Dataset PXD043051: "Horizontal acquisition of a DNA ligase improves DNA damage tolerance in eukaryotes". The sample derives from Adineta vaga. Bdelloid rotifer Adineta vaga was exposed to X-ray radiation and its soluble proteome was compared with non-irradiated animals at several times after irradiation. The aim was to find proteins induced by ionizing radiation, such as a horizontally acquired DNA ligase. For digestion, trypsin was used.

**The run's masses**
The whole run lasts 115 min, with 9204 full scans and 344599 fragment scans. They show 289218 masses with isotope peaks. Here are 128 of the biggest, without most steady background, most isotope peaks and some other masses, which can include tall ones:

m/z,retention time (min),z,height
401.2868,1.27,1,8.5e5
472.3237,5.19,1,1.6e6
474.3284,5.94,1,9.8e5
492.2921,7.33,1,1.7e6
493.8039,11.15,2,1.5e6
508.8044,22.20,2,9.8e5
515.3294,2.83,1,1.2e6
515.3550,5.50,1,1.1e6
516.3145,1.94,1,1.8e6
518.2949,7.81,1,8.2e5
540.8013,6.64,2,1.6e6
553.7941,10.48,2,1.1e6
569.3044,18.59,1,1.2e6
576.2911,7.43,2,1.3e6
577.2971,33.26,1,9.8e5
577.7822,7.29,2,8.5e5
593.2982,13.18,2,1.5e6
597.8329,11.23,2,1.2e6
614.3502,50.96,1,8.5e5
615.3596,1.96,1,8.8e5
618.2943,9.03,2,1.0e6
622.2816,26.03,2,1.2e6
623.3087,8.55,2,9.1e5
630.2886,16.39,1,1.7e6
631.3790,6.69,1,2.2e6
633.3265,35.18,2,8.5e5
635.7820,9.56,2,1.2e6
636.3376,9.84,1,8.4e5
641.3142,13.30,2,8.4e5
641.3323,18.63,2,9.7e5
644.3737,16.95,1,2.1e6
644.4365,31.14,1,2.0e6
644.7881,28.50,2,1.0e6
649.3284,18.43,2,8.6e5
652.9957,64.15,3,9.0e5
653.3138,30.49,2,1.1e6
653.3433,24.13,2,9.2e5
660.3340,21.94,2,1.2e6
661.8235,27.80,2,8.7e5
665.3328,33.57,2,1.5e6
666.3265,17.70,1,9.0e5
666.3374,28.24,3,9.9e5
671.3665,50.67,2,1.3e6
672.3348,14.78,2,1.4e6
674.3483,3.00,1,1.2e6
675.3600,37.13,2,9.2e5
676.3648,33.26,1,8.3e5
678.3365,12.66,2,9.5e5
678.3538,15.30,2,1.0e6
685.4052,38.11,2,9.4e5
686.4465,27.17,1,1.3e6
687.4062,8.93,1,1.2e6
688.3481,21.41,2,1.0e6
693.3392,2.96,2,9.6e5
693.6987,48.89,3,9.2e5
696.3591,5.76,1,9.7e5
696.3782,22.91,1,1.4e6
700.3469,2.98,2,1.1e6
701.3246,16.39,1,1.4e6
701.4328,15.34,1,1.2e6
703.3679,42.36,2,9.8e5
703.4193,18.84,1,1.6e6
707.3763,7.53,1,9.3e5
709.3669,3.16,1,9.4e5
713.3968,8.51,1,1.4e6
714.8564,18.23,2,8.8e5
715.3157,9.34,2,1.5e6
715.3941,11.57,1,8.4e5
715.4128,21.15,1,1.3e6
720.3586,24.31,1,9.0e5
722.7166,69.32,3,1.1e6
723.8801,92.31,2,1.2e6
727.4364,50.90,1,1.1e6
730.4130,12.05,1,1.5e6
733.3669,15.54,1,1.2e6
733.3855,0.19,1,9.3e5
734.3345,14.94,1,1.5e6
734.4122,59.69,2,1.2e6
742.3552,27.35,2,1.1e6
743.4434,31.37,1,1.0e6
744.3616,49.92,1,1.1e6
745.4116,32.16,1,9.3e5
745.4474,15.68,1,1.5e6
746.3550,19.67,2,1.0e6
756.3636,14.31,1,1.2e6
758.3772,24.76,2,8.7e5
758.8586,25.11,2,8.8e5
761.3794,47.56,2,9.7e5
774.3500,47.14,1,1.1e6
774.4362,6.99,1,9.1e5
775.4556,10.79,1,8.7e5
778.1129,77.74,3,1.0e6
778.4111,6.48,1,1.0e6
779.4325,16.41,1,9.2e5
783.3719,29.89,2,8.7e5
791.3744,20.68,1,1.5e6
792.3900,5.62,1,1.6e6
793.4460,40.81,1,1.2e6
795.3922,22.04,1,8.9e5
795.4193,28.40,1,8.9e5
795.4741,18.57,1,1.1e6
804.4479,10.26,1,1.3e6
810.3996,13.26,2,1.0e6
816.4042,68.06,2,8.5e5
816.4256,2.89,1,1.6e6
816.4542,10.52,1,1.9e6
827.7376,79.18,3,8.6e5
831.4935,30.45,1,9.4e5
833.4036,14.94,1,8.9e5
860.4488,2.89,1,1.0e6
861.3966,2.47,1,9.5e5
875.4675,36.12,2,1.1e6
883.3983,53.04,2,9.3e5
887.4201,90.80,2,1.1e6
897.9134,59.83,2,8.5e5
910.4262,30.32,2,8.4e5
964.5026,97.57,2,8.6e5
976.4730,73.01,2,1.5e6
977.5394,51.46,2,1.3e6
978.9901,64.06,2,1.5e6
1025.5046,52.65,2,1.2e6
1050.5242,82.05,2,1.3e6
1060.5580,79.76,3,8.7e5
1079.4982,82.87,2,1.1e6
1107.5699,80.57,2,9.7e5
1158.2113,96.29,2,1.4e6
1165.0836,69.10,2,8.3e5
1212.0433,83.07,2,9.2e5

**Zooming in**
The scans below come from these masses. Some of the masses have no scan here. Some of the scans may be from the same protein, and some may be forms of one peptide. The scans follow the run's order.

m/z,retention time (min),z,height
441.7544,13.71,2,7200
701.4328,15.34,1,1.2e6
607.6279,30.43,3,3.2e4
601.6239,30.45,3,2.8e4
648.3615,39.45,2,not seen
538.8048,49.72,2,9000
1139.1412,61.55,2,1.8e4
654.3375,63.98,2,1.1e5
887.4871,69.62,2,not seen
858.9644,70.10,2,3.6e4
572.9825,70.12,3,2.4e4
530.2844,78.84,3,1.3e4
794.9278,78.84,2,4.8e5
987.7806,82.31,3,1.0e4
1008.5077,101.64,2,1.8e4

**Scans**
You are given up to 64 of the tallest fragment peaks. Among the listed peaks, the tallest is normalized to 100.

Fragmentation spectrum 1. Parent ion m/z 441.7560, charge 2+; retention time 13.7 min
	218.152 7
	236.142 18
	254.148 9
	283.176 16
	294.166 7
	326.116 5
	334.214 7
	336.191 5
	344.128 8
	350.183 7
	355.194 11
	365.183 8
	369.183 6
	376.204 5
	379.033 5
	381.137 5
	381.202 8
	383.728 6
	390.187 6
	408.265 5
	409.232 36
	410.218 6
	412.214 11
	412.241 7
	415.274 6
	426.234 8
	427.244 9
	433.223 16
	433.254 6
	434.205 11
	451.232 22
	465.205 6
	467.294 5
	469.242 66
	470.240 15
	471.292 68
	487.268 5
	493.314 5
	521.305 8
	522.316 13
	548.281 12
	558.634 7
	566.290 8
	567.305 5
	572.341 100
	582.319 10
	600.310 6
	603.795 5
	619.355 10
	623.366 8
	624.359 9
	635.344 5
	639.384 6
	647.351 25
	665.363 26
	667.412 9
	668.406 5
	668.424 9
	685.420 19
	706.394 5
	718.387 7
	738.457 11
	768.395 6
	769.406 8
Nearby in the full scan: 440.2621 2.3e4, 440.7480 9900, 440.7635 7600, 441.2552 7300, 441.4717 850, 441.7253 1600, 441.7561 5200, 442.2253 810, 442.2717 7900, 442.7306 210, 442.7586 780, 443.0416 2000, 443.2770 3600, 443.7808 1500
What each peak is: none made
Ranked matches: no peptide assigned

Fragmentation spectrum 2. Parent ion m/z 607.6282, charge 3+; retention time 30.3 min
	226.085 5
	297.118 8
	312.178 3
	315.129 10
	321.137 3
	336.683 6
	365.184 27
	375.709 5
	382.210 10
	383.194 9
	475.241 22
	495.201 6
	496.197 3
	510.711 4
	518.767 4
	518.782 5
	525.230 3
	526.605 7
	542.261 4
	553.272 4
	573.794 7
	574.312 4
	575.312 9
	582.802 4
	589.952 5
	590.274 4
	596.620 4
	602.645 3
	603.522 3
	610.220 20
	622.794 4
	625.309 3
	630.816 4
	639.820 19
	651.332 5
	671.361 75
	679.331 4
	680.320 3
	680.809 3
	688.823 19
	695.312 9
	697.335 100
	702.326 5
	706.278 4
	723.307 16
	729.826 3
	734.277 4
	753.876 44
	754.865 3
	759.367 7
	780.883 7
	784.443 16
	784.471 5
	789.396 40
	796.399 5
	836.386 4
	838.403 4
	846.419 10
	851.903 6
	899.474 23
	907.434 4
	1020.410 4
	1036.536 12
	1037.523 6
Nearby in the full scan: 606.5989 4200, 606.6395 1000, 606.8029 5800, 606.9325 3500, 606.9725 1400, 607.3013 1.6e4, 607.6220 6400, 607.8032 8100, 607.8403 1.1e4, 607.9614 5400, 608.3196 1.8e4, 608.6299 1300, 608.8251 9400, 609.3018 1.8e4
What each peak is: 226.085 [b2-H2O]; 297.118 [b3-H2O]; 312.178 [y2]; 315.129 [b3]; 475.241 [y3]; 510.711 [b9-NH3²⁺]; 518.767 [y8²⁺]; 525.230 [b5-H2O]; 573.794 [y9-H2O²⁺]; 574.312 [y4]; 582.802 [y9²⁺]; 630.816 [y10-H2O²⁺]; 639.820 [y10²⁺]; 671.361 [y5]; 688.823 [y11-NH3²⁺]; 697.335 [y11²⁺]; 753.876 [y12²⁺]; 780.883 [y13-NH3²⁺]; 784.443 [y6]; 789.396 [y13²⁺]; 846.419 [y14²⁺]; 899.474 [y7]; 1020.410 [b9-NH3]; 1036.536 [y8]
Ranked matches: {"ENAIDNQHDLPVYHR": "99%"}

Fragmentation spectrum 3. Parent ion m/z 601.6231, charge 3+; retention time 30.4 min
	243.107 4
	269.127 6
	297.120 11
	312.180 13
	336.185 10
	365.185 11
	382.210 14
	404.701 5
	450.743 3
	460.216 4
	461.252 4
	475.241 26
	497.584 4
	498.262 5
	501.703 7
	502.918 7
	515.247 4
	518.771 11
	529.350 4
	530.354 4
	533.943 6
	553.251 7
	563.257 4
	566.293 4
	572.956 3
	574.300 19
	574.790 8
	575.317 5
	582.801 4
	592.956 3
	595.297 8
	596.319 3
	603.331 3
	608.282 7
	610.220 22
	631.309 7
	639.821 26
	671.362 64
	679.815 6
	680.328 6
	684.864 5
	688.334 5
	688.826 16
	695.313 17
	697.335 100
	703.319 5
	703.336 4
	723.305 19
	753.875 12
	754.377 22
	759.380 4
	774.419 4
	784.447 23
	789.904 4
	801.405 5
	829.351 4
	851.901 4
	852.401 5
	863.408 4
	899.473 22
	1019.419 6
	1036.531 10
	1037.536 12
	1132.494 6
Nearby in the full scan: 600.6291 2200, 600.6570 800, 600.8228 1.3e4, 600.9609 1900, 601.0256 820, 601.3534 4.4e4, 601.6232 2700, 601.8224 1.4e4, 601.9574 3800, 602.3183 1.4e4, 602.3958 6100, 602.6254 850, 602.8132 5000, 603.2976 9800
Compared with scan 2, this peptide measures about 18.02 Da lighter. The peaks in common include scan 2's y6, y7, y8, y8²⁺, y9²⁺, y10²⁺, y11²⁺ and y12²⁺. Moved by the same mass: that scan's b3 to 297.120.
What each peak is: 243.107 [int(NQ)]; 269.127 [a3]; 297.120 [b3]; 312.180 [y2]; 336.185 [y5²⁺]; 475.241 [y3]; 501.703 [b9-NH3²⁺]; 502.918 [y12³⁺]; 518.771 [y8²⁺]; 582.801 [y9²⁺]; 631.309 [y10-NH3²⁺]; 639.821 [y10²⁺]; 671.362 [y5]; 688.334 [y11-H2O²⁺]; 688.826 [y11-NH3²⁺]; 697.335 [y11²⁺]; 753.875 [y12²⁺]; 754.377 [y12²⁺ M+1]; 784.447 [y6]; 899.473 [y7]; 1019.419 [b9]; 1036.531 [y8]; 1037.536 [y8 M+1]; 1132.494 [b10]
Ranked matches: {"[Glu->pyro-Glu]-ENAIDNQHDLPVYHR": "70%"}

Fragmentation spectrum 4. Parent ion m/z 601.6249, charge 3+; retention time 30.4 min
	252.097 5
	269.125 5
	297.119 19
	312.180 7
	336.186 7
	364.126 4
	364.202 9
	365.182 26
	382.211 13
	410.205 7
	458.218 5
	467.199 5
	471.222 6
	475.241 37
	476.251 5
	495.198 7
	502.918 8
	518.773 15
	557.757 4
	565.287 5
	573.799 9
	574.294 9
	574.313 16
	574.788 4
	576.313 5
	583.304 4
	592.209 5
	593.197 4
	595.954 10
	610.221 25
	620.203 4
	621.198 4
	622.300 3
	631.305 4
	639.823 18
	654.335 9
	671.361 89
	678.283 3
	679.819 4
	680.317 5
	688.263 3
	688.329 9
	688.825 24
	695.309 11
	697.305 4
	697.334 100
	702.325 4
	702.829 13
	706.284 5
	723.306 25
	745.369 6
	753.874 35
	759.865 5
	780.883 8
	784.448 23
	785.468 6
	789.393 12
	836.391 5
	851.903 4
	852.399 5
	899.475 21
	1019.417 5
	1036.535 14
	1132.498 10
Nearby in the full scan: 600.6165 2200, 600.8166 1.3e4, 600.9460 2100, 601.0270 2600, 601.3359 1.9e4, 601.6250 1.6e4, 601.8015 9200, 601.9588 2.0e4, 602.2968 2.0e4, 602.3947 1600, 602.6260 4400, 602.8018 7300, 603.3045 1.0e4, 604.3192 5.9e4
Relative to scan 2, this peptide measures about 18.01 Da lighter. Recurring here: scan 2's y6, y7, y8, y8²⁺, y10²⁺, y11²⁺, y12²⁺ and y13²⁺. Shifted by that mass: that scan's b3 to 297.119.
What each peak is: 269.125 [a3]; 297.119 [b3]; 312.180 [y2]; 336.186 [y5²⁺]; 382.211 [a4]; 410.205 [b4]; 458.218 [y3-NH3]; 471.222 [int(IDNQ)]; 475.241 [y3]; 495.198 [int(DNQH)]; 502.918 [y12³⁺]; 518.773 [y8²⁺]; 557.757 [b10-H2O²⁺]; 573.799 [y9-H2O²⁺]; 574.294 [y9-NH3²⁺]; 574.313 [y4]; 595.954 [p-NH3³⁺]; 631.305 [y10-NH3²⁺]; 639.823 [y10²⁺]; 654.335 [y5-NH3]; 671.361 [y5]; 688.329 [y11-H2O²⁺]; 688.825 [y11-NH3²⁺]; 697.334 [y11²⁺]; 745.369 [y12-NH3²⁺]; 753.874 [y12²⁺]; 780.883 [y13-NH3²⁺]; 784.448 [y6]; 789.393 [y13²⁺]; 899.475 [y7]; 1019.417 [b9]; 1036.535 [y8]; 1132.498 [b10]
Ranked matches: {"[Glu->pyro-Glu]-ENAIDNQHDLPVYHR": "75%"}

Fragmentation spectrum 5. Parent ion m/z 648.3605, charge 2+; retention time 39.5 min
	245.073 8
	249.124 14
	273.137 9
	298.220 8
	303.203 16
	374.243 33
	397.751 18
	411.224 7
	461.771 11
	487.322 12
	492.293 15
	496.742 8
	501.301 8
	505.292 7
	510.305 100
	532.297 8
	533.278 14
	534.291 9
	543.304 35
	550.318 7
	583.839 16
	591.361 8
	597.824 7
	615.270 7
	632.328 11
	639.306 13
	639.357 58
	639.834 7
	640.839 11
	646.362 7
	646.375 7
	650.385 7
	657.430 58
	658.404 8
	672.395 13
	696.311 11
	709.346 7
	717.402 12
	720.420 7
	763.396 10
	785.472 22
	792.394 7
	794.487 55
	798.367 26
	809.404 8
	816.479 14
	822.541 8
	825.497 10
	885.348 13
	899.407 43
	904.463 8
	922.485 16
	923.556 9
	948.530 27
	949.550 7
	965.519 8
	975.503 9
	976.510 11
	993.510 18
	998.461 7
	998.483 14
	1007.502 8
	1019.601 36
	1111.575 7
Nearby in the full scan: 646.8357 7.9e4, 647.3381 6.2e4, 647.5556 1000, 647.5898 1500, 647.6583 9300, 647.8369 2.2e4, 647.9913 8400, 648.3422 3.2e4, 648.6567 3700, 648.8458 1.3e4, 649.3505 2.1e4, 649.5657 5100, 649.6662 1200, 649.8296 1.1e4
What each peak is: 249.124 [a2]; 374.243 [y3]; 487.322 [y4]; 510.305 [y8²⁺]; 532.297 [b4]; 639.357 [p-H2O²⁺]; 639.834 [p-NH3²⁺]; 650.385 [y5]; 809.404 [b6]; 904.463 [b7-H2O]; 922.485 [b7]; 1019.601 [y8]
Ranked matches: {"FERVNYLINK": "40%"}

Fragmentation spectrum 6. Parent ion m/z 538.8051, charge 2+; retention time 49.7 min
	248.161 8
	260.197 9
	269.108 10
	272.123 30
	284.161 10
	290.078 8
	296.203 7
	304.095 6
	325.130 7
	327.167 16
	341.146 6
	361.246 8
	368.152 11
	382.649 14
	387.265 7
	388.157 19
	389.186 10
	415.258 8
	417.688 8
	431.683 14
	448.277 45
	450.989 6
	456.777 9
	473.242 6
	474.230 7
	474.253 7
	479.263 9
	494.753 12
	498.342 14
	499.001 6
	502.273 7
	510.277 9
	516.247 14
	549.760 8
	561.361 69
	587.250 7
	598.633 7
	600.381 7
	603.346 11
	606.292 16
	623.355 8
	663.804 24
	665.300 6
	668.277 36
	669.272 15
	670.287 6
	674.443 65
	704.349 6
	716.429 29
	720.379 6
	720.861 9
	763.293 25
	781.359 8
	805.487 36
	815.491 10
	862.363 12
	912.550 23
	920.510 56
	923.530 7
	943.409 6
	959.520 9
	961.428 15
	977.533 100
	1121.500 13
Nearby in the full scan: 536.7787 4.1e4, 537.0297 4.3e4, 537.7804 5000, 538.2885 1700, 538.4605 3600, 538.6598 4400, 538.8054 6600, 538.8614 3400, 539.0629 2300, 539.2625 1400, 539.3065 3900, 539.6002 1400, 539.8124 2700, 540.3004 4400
What each peak is: 260.197 [y2]; 272.123 [b3]; 304.095 [int(GDM)]; 361.246 [y3]; 415.258 [int(IIST)]; 448.277 [y4]; 473.242 [int(DMII)]; 516.247 [b5]; 561.361 [y5]; 674.443 [y6]; 805.487 [y7]; 920.510 [y8]; 959.520 [y9-H2O]; 977.533 [y9]
Ranked matches: {"VGDMIISTIK": "99%"}

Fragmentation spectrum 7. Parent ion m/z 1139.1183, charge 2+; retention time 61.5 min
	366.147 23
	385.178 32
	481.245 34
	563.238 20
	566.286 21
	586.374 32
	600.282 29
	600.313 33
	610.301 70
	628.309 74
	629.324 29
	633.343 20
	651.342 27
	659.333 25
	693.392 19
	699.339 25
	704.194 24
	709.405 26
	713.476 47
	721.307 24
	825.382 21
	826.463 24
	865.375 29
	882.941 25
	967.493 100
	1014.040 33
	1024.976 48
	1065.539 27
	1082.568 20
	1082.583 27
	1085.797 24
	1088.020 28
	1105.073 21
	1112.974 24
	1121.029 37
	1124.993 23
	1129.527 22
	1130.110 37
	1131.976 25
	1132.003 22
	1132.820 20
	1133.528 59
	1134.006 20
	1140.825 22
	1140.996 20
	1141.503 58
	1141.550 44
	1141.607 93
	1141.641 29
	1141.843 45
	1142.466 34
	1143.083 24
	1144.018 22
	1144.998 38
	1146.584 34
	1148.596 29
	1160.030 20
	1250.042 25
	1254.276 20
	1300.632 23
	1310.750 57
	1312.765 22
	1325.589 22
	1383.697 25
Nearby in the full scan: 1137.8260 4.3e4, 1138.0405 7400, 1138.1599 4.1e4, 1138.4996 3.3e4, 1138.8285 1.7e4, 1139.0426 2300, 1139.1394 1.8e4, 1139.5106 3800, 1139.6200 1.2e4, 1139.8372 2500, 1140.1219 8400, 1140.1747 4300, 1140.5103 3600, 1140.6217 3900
What each peak is: none made
Ranked matches: no reliable match

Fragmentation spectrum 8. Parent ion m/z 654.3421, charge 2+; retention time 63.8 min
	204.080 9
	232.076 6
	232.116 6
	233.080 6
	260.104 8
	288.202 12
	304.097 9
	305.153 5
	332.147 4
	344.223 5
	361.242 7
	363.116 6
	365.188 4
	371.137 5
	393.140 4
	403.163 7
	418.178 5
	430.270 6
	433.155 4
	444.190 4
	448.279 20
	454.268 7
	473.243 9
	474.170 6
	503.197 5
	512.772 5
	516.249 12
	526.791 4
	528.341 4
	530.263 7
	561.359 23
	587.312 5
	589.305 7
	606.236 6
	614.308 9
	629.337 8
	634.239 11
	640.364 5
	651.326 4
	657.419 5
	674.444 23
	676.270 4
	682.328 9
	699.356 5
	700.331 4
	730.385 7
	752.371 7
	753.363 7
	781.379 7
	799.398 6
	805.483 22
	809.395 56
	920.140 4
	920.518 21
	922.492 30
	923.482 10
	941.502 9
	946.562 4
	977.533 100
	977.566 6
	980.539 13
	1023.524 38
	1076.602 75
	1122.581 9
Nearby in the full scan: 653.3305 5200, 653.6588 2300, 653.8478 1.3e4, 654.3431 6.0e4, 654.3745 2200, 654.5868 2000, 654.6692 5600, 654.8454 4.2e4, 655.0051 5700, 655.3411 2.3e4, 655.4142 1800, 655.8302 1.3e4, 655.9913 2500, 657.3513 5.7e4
Against scan 6, the neutral mass is about 231.07 Da heavier. Recurring here: scan 6's y3, y4, y5, y6, y7, y8 and y9. Shifted by that mass: that scan's b3 to 503.197 (b5 here).
What each peak is: 204.080 [a2]; 232.076 [b2]; 260.104 [int(C[Carbamidomethyl]V)]; 304.097 [int(GDM)]; 344.223 [y3-NH3]; 361.242 [y3]; 403.163 [int(VGDM)]; 430.270 [y4-H2O]; 448.279 [y4]; 473.243 [int(DMII)]; 503.197 [b5]; 561.359 [y5]; 606.236 [a6]; 634.239 [b6]; 657.419 [y6-NH3]; 674.444 [y6]; 805.483 [y7]; 920.518 [y8]; 977.533 [y9]; 1076.602 [y10]
Ranked matches: {"AC[Carbamidomethyl]VGDMIISTIK": "99%"}

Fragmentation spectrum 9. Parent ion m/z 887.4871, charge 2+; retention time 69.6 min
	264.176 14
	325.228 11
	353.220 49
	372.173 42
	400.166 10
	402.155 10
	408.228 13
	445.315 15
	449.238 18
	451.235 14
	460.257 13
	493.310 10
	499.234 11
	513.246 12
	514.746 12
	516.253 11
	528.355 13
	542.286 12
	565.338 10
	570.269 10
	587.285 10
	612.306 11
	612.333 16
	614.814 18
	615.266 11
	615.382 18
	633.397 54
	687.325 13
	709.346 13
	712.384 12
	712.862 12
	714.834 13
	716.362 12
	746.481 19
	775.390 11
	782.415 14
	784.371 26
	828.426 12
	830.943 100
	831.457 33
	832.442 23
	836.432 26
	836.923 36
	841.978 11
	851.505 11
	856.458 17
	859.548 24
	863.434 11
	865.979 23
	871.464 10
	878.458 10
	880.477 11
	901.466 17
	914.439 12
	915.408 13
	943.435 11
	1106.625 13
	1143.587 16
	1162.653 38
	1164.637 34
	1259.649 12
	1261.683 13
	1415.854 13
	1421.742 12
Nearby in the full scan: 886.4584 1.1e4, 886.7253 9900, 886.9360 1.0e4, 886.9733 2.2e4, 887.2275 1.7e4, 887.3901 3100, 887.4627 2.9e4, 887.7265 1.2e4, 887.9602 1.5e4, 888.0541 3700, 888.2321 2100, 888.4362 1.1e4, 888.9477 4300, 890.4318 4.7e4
What each peak is: 353.220 [b4]; 400.166 [int(PAAC[Carbamidomethyl])]; 445.315 [y3]; 499.234 [int(PAAC[Carbamidomethyl]V)]; 513.246 [b5]; 528.355 [y4-H2O]; 615.382 [y5-H2O]; 633.397 [y5]; 746.481 [y6]; 782.415 [y14²⁺]; 784.371 [b8]; 830.943 [y15²⁺]; 859.548 [y7]; 915.408 [b9]; 1162.653 [y10]; 1421.742 [y12]
Ranked matches: {"LPAAC[Carbamidomethyl]VGDMIISTIK[Carbamidomethyl]K": "65%", "LPAAC[Carbamidomethyl]VGDMIISTIKK[Carbamidomethyl]": "5%"}
The site of the modification is ambiguous.

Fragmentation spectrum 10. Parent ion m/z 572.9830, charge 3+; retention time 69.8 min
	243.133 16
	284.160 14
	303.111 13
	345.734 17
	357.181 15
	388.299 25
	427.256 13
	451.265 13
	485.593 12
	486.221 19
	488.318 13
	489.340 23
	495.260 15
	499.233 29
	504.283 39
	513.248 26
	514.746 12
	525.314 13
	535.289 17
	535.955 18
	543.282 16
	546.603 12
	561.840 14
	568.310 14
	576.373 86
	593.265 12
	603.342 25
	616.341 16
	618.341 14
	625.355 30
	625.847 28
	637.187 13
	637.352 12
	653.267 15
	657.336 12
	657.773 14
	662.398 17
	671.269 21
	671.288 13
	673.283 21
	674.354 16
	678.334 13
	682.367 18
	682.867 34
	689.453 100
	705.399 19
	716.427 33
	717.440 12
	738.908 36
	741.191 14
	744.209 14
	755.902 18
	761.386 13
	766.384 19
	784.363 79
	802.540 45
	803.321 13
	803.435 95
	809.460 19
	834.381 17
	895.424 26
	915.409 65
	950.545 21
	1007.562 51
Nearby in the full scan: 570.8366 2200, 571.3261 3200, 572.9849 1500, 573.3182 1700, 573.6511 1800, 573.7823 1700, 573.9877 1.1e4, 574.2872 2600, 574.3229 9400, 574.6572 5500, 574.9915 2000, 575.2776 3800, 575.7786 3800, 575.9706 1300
What each peak is: 303.111 [int(AAC[Carbamidomethyl])]; 489.340 [y4]; 499.233 [int(PAAC[Carbamidomethyl]V)]; 513.248 [b5]; 535.289 [y15³⁺]; 576.373 [y5]; 674.354 [y12-NH3²⁺]; 682.867 [y12²⁺]; 689.453 [y6]; 784.363 [b8]; 802.540 [y7]; 915.409 [b9]
Ranked matches: {"LPAAC[Carbamidomethyl]VGDMIISTIKK": "99%"}
Likely also present: IELNEIGPHIDLTVR, 3+, precursor 573.65. Ions: 243.133 [b2]; 488.318 [y4]; 603.342 [y5]; 716.427 [y6]; 950.545 [y8]; 1007.562 [y9]

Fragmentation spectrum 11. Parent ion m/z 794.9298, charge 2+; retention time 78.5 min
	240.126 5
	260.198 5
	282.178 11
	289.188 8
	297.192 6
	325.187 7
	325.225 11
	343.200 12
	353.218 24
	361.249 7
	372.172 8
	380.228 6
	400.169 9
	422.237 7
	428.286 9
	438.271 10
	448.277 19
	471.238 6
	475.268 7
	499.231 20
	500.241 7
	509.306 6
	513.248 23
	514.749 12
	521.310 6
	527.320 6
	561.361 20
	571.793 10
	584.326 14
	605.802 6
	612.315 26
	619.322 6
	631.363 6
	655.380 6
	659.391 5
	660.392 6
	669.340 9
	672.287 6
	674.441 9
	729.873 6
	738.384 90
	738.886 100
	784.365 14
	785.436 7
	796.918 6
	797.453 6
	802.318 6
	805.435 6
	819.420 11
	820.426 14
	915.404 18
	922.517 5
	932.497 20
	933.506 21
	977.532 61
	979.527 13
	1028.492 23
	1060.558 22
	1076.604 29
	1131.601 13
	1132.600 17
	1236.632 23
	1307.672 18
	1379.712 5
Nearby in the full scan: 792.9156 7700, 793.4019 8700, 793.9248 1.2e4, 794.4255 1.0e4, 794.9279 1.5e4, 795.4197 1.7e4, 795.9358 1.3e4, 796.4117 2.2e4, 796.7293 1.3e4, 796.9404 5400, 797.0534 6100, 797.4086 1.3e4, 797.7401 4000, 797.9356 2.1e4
Against scan 10, this peptide measures about 128.08 Da lighter. The peaks in common include that scan's b5, b8 and b9. Moved by the same mass: that scan's y4 to 361.249 (y3 here), y6 to 561.361 (y5 here).
What each peak is: 260.198 [y2]; 282.178 [b3]; 325.225 [a4]; 353.218 [b4]; 361.249 [y3]; 448.277 [y4]; 499.231 [int(PAAC[Carbamidomethyl]V)]; 513.248 [b5]; 561.361 [y5]; 584.326 [a6]; 612.315 [b6]; 669.340 [b7]; 674.441 [y6]; 729.873 [y14-NH3²⁺]; 738.384 [y14²⁺]; 738.886 [y14²⁺ M+1]; 784.365 [b8]; 915.404 [b9]; 977.532 [y9]; 1028.492 [b10]; 1076.604 [y10]; 1236.632 [y11]; 1307.672 [y12]
Ranked matches: {"LPAAC[Carbamidomethyl]VGDMIISTIK": "99%"}
Likely also present: LGATLAQLC[Carbamidomethyl]LAWAAK, 2+, precursor 793.94. Ions: 289.188 [y3]; 343.200 [b4]; 475.268 [y4]; 527.320 [b6]; 655.380 [b7]; 659.391 [y6]; 819.420 [y7]; 932.497 [y8]; 1060.558 [y9]; 1131.601 [y10]

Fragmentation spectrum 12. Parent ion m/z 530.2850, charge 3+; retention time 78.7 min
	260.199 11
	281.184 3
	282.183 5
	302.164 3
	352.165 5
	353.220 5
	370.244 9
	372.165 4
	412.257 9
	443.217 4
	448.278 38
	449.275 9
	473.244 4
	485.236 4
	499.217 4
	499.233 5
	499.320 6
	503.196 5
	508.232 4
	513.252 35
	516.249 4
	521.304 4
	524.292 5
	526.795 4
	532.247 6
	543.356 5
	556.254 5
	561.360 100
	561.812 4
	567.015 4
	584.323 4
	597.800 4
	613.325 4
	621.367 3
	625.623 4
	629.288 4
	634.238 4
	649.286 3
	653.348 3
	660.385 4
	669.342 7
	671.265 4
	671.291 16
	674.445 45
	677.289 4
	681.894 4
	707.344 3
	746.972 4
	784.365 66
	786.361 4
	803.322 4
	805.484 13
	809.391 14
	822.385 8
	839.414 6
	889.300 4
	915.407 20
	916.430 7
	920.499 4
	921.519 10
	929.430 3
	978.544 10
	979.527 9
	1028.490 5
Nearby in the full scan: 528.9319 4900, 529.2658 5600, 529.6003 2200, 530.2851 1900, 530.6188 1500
The same neutral mass as scan 11, at another charge and at about the same time. Recurring here: that scan's b7, b8, b9, b10, y2, y4, y5 and y6.
What each peak is: 260.199 [y2]; 281.184 [y5²⁺]; 282.183 [b3]; 353.220 [b4]; 448.278 [y4]; 473.244 [int(DMII)]; 499.233 [int(PAAC[Carbamidomethyl]V)]; 513.252 [b5]; 524.292 [p-H2O³⁺]; 543.356 [y5-H2O]; 556.254 [int(PAAC[Carbamidomethyl]VG)]; 561.360 [y5]; 669.342 [b7]; 674.445 [y6]; 784.365 [b8]; 805.484 [y7]; 915.407 [b9]; 920.499 [y8]; 1028.490 [b10]
Ranked matches: {"LPAAC[Carbamidomethyl]VGDMIISTIK": "99%"}

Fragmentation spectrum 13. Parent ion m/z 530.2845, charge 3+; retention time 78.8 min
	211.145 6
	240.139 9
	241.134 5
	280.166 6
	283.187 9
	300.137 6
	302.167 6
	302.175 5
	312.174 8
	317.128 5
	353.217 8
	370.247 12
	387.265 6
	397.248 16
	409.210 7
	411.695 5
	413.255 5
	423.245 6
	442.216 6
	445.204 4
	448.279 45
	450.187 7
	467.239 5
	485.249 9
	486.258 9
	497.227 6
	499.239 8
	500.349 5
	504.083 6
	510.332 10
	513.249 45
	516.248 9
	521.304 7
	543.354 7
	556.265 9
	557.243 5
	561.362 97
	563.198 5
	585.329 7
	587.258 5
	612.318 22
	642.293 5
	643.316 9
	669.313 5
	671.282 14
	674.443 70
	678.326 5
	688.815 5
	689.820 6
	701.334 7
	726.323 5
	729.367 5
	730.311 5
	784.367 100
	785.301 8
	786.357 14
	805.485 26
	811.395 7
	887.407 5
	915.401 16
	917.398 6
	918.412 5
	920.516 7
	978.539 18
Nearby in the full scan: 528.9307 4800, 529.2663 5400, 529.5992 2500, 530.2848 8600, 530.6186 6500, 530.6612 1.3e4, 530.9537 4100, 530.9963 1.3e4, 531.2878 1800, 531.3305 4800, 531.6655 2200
The same precursor as scan 12 and at about the same time. Shared peaks include that scan's b5, b8, b9, y4, y5, y6, y7 and y8.
What each peak is: 211.145 [b2]; 317.128 [int(C[Carbamidomethyl]VG)]; 353.217 [b4]; 448.279 [y4]; 513.249 [b5]; 543.354 [y5-H2O]; 561.362 [y5]; 612.318 [b6]; 674.443 [y6]; 729.367 [y14-H2O²⁺]; 784.367 [b8]; 805.485 [y7]; 887.407 [a9]; 915.401 [b9]; 920.516 [y8]
Ranked matches: {"LPAAC[Carbamidomethyl]VGDMIISTIK": "99%"}

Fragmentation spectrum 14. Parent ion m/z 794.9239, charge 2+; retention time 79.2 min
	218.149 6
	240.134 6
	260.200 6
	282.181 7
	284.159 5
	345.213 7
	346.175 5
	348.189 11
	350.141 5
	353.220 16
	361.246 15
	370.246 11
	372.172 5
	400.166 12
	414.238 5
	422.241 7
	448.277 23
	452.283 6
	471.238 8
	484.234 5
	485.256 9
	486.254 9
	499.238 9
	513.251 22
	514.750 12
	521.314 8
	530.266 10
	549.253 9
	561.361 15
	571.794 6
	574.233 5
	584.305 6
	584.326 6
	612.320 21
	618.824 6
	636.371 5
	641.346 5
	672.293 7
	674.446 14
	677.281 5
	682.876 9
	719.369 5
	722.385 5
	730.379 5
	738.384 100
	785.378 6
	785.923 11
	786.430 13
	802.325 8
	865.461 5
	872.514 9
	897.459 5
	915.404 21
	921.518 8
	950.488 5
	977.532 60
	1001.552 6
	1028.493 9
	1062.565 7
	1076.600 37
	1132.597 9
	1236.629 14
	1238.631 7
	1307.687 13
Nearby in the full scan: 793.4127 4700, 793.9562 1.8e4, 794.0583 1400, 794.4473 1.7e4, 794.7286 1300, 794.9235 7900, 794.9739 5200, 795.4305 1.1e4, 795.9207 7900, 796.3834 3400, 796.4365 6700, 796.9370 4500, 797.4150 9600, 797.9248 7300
The same neutral mass as scan 12, at another charge. The peaks in common include scan 12's b4, b5, b9, b10, y2, y4, y5 and y6.
What each peak is: 240.134 [int(PAA)]; 260.200 [y2]; 282.181 [b3]; 353.220 [b4]; 361.246 [y3]; 400.166 [int(PAAC[Carbamidomethyl])]; 448.277 [y4]; 485.256 [a5]; 499.238 [int(PAAC[Carbamidomethyl]V)]; 513.251 [b5]; 561.361 [y5]; 584.326 [a6]; 612.320 [b6]; 618.824 [y11²⁺]; 674.446 [y6]; 738.384 [y14²⁺]; 785.923 [p-H2O²⁺]; 786.430 [p-H2O²⁺ M+1]; 915.404 [b9]; 977.532 [y9]; 1028.493 [b10]; 1076.600 [y10]; 1236.629 [y11]; 1307.687 [y12]
Ranked matches: {"LPAAC[Carbamidomethyl]VGDMIISTIK": "99%"}

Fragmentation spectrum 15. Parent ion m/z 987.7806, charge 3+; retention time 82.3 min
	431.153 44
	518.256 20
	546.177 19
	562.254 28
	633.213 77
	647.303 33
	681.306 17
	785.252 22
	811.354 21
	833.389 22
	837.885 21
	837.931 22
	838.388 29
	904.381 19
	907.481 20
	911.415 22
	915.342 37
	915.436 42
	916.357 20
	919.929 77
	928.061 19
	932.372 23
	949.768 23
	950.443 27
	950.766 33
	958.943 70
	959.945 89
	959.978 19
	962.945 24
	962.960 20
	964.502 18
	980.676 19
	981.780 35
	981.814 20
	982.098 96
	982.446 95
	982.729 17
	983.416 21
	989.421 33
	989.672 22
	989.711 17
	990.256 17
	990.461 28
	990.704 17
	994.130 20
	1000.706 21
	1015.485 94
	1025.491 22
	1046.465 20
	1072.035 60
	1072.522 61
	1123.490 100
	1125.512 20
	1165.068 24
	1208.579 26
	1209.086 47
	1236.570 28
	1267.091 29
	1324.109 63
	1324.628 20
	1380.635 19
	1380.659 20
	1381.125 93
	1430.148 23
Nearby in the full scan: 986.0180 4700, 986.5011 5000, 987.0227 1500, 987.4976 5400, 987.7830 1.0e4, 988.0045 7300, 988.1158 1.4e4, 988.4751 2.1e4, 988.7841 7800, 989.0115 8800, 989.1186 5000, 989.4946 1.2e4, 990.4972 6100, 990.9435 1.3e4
What each peak is: none made
Ranked matches: unidentified

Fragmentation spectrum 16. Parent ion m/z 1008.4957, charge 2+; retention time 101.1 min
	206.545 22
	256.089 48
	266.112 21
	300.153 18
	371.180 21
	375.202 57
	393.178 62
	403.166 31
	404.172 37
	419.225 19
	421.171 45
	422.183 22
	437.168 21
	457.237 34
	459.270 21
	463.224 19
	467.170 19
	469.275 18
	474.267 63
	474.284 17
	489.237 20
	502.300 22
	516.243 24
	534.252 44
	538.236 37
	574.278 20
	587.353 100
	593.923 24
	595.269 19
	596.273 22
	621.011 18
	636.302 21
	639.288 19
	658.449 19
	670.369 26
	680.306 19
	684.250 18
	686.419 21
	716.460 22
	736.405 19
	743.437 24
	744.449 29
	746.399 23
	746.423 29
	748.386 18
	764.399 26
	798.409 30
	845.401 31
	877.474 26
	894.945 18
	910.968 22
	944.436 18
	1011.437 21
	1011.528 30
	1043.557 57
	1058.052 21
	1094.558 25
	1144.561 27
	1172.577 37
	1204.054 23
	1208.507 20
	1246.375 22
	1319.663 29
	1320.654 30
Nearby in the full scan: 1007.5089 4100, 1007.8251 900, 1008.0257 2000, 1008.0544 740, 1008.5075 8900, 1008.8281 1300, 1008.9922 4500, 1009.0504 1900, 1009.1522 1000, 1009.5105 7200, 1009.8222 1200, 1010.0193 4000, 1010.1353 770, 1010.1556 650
What each peak is: 256.089 [b3-H2O]; 375.202 [y3]; 393.178 [a4]; 403.166 [b4-H2O]; 419.225 [int(GTFI)]; 421.171 [b4]; 457.237 [y4-NH3]; 474.267 [y4]; 516.243 [b5-H2O]; 534.252 [b5]; 587.353 [y5]; 686.419 [y6]; 743.437 [y7]; 798.409 [y14²⁺]; 1043.557 [y10]; 1172.577 [y11]; 1319.663 [y12]
Ranked matches: {"DGTFIYFEDNAGVIVNNK": "99%"}

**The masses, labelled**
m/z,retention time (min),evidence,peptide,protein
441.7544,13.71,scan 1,unassigned,-
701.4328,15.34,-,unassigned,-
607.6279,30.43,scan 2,ENAIDNQHDLPVYHR,Uncharacterized protein (A0A814XRC2)
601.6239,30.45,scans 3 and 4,[Glu->pyro-Glu]-ENAIDNQHDLPVYHR (uncertain),"Uncharacterized protein (A0A814XRC2), if the peptide is right"
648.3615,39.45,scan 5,FERVNYLINK (only a guess),"Uncharacterized protein (A0A814XRC2), if the peptide is right"
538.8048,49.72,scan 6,VGDMIISTIK,Large ribosomal subunit protein uL14 (A0A814E9W6)
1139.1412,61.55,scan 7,unassigned,-
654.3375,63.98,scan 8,AC[Carbamidomethyl]VGDMIISTIK,Large ribosomal subunit protein uL14 (A0A814E9W6)
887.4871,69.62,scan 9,LPAAC[Carbamidomethyl]VGDMIISTIK[Carbamidomethyl]K (uncertain),"Large ribosomal subunit protein uL14 (A0A814E9W6), if the peptide is right"
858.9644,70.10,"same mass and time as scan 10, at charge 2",LPAAC[Carbamidomethyl]VGDMIISTIKK,Large ribosomal subunit protein uL14 (A0A814E9W6)
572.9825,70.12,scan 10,LPAAC[Carbamidomethyl]VGDMIISTIKK,Large ribosomal subunit protein uL14 (A0A814E9W6)
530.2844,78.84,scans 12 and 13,LPAAC[Carbamidomethyl]VGDMIISTIK,Large ribosomal subunit protein uL14 (A0A814E9W6)
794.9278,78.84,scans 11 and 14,LPAAC[Carbamidomethyl]VGDMIISTIK,Large ribosomal subunit protein uL14 (A0A814E9W6)
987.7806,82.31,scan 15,unassigned,-
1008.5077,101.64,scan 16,DGTFIYFEDNAGVIVNNK,Large ribosomal subunit protein uL14 (A0A814E9W6)

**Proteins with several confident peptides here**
- Scans 6, 8, 10, 11, 12, 13, 14 and 16: 5 peptides of Large ribosomal subunit protein uL14 (EDS130_LOCUS13221, A0A814E9W6, Adineta ricciae). These scans cover residues 53-68 and 93-110 of its 141 residues. Scan 9 may belong here too.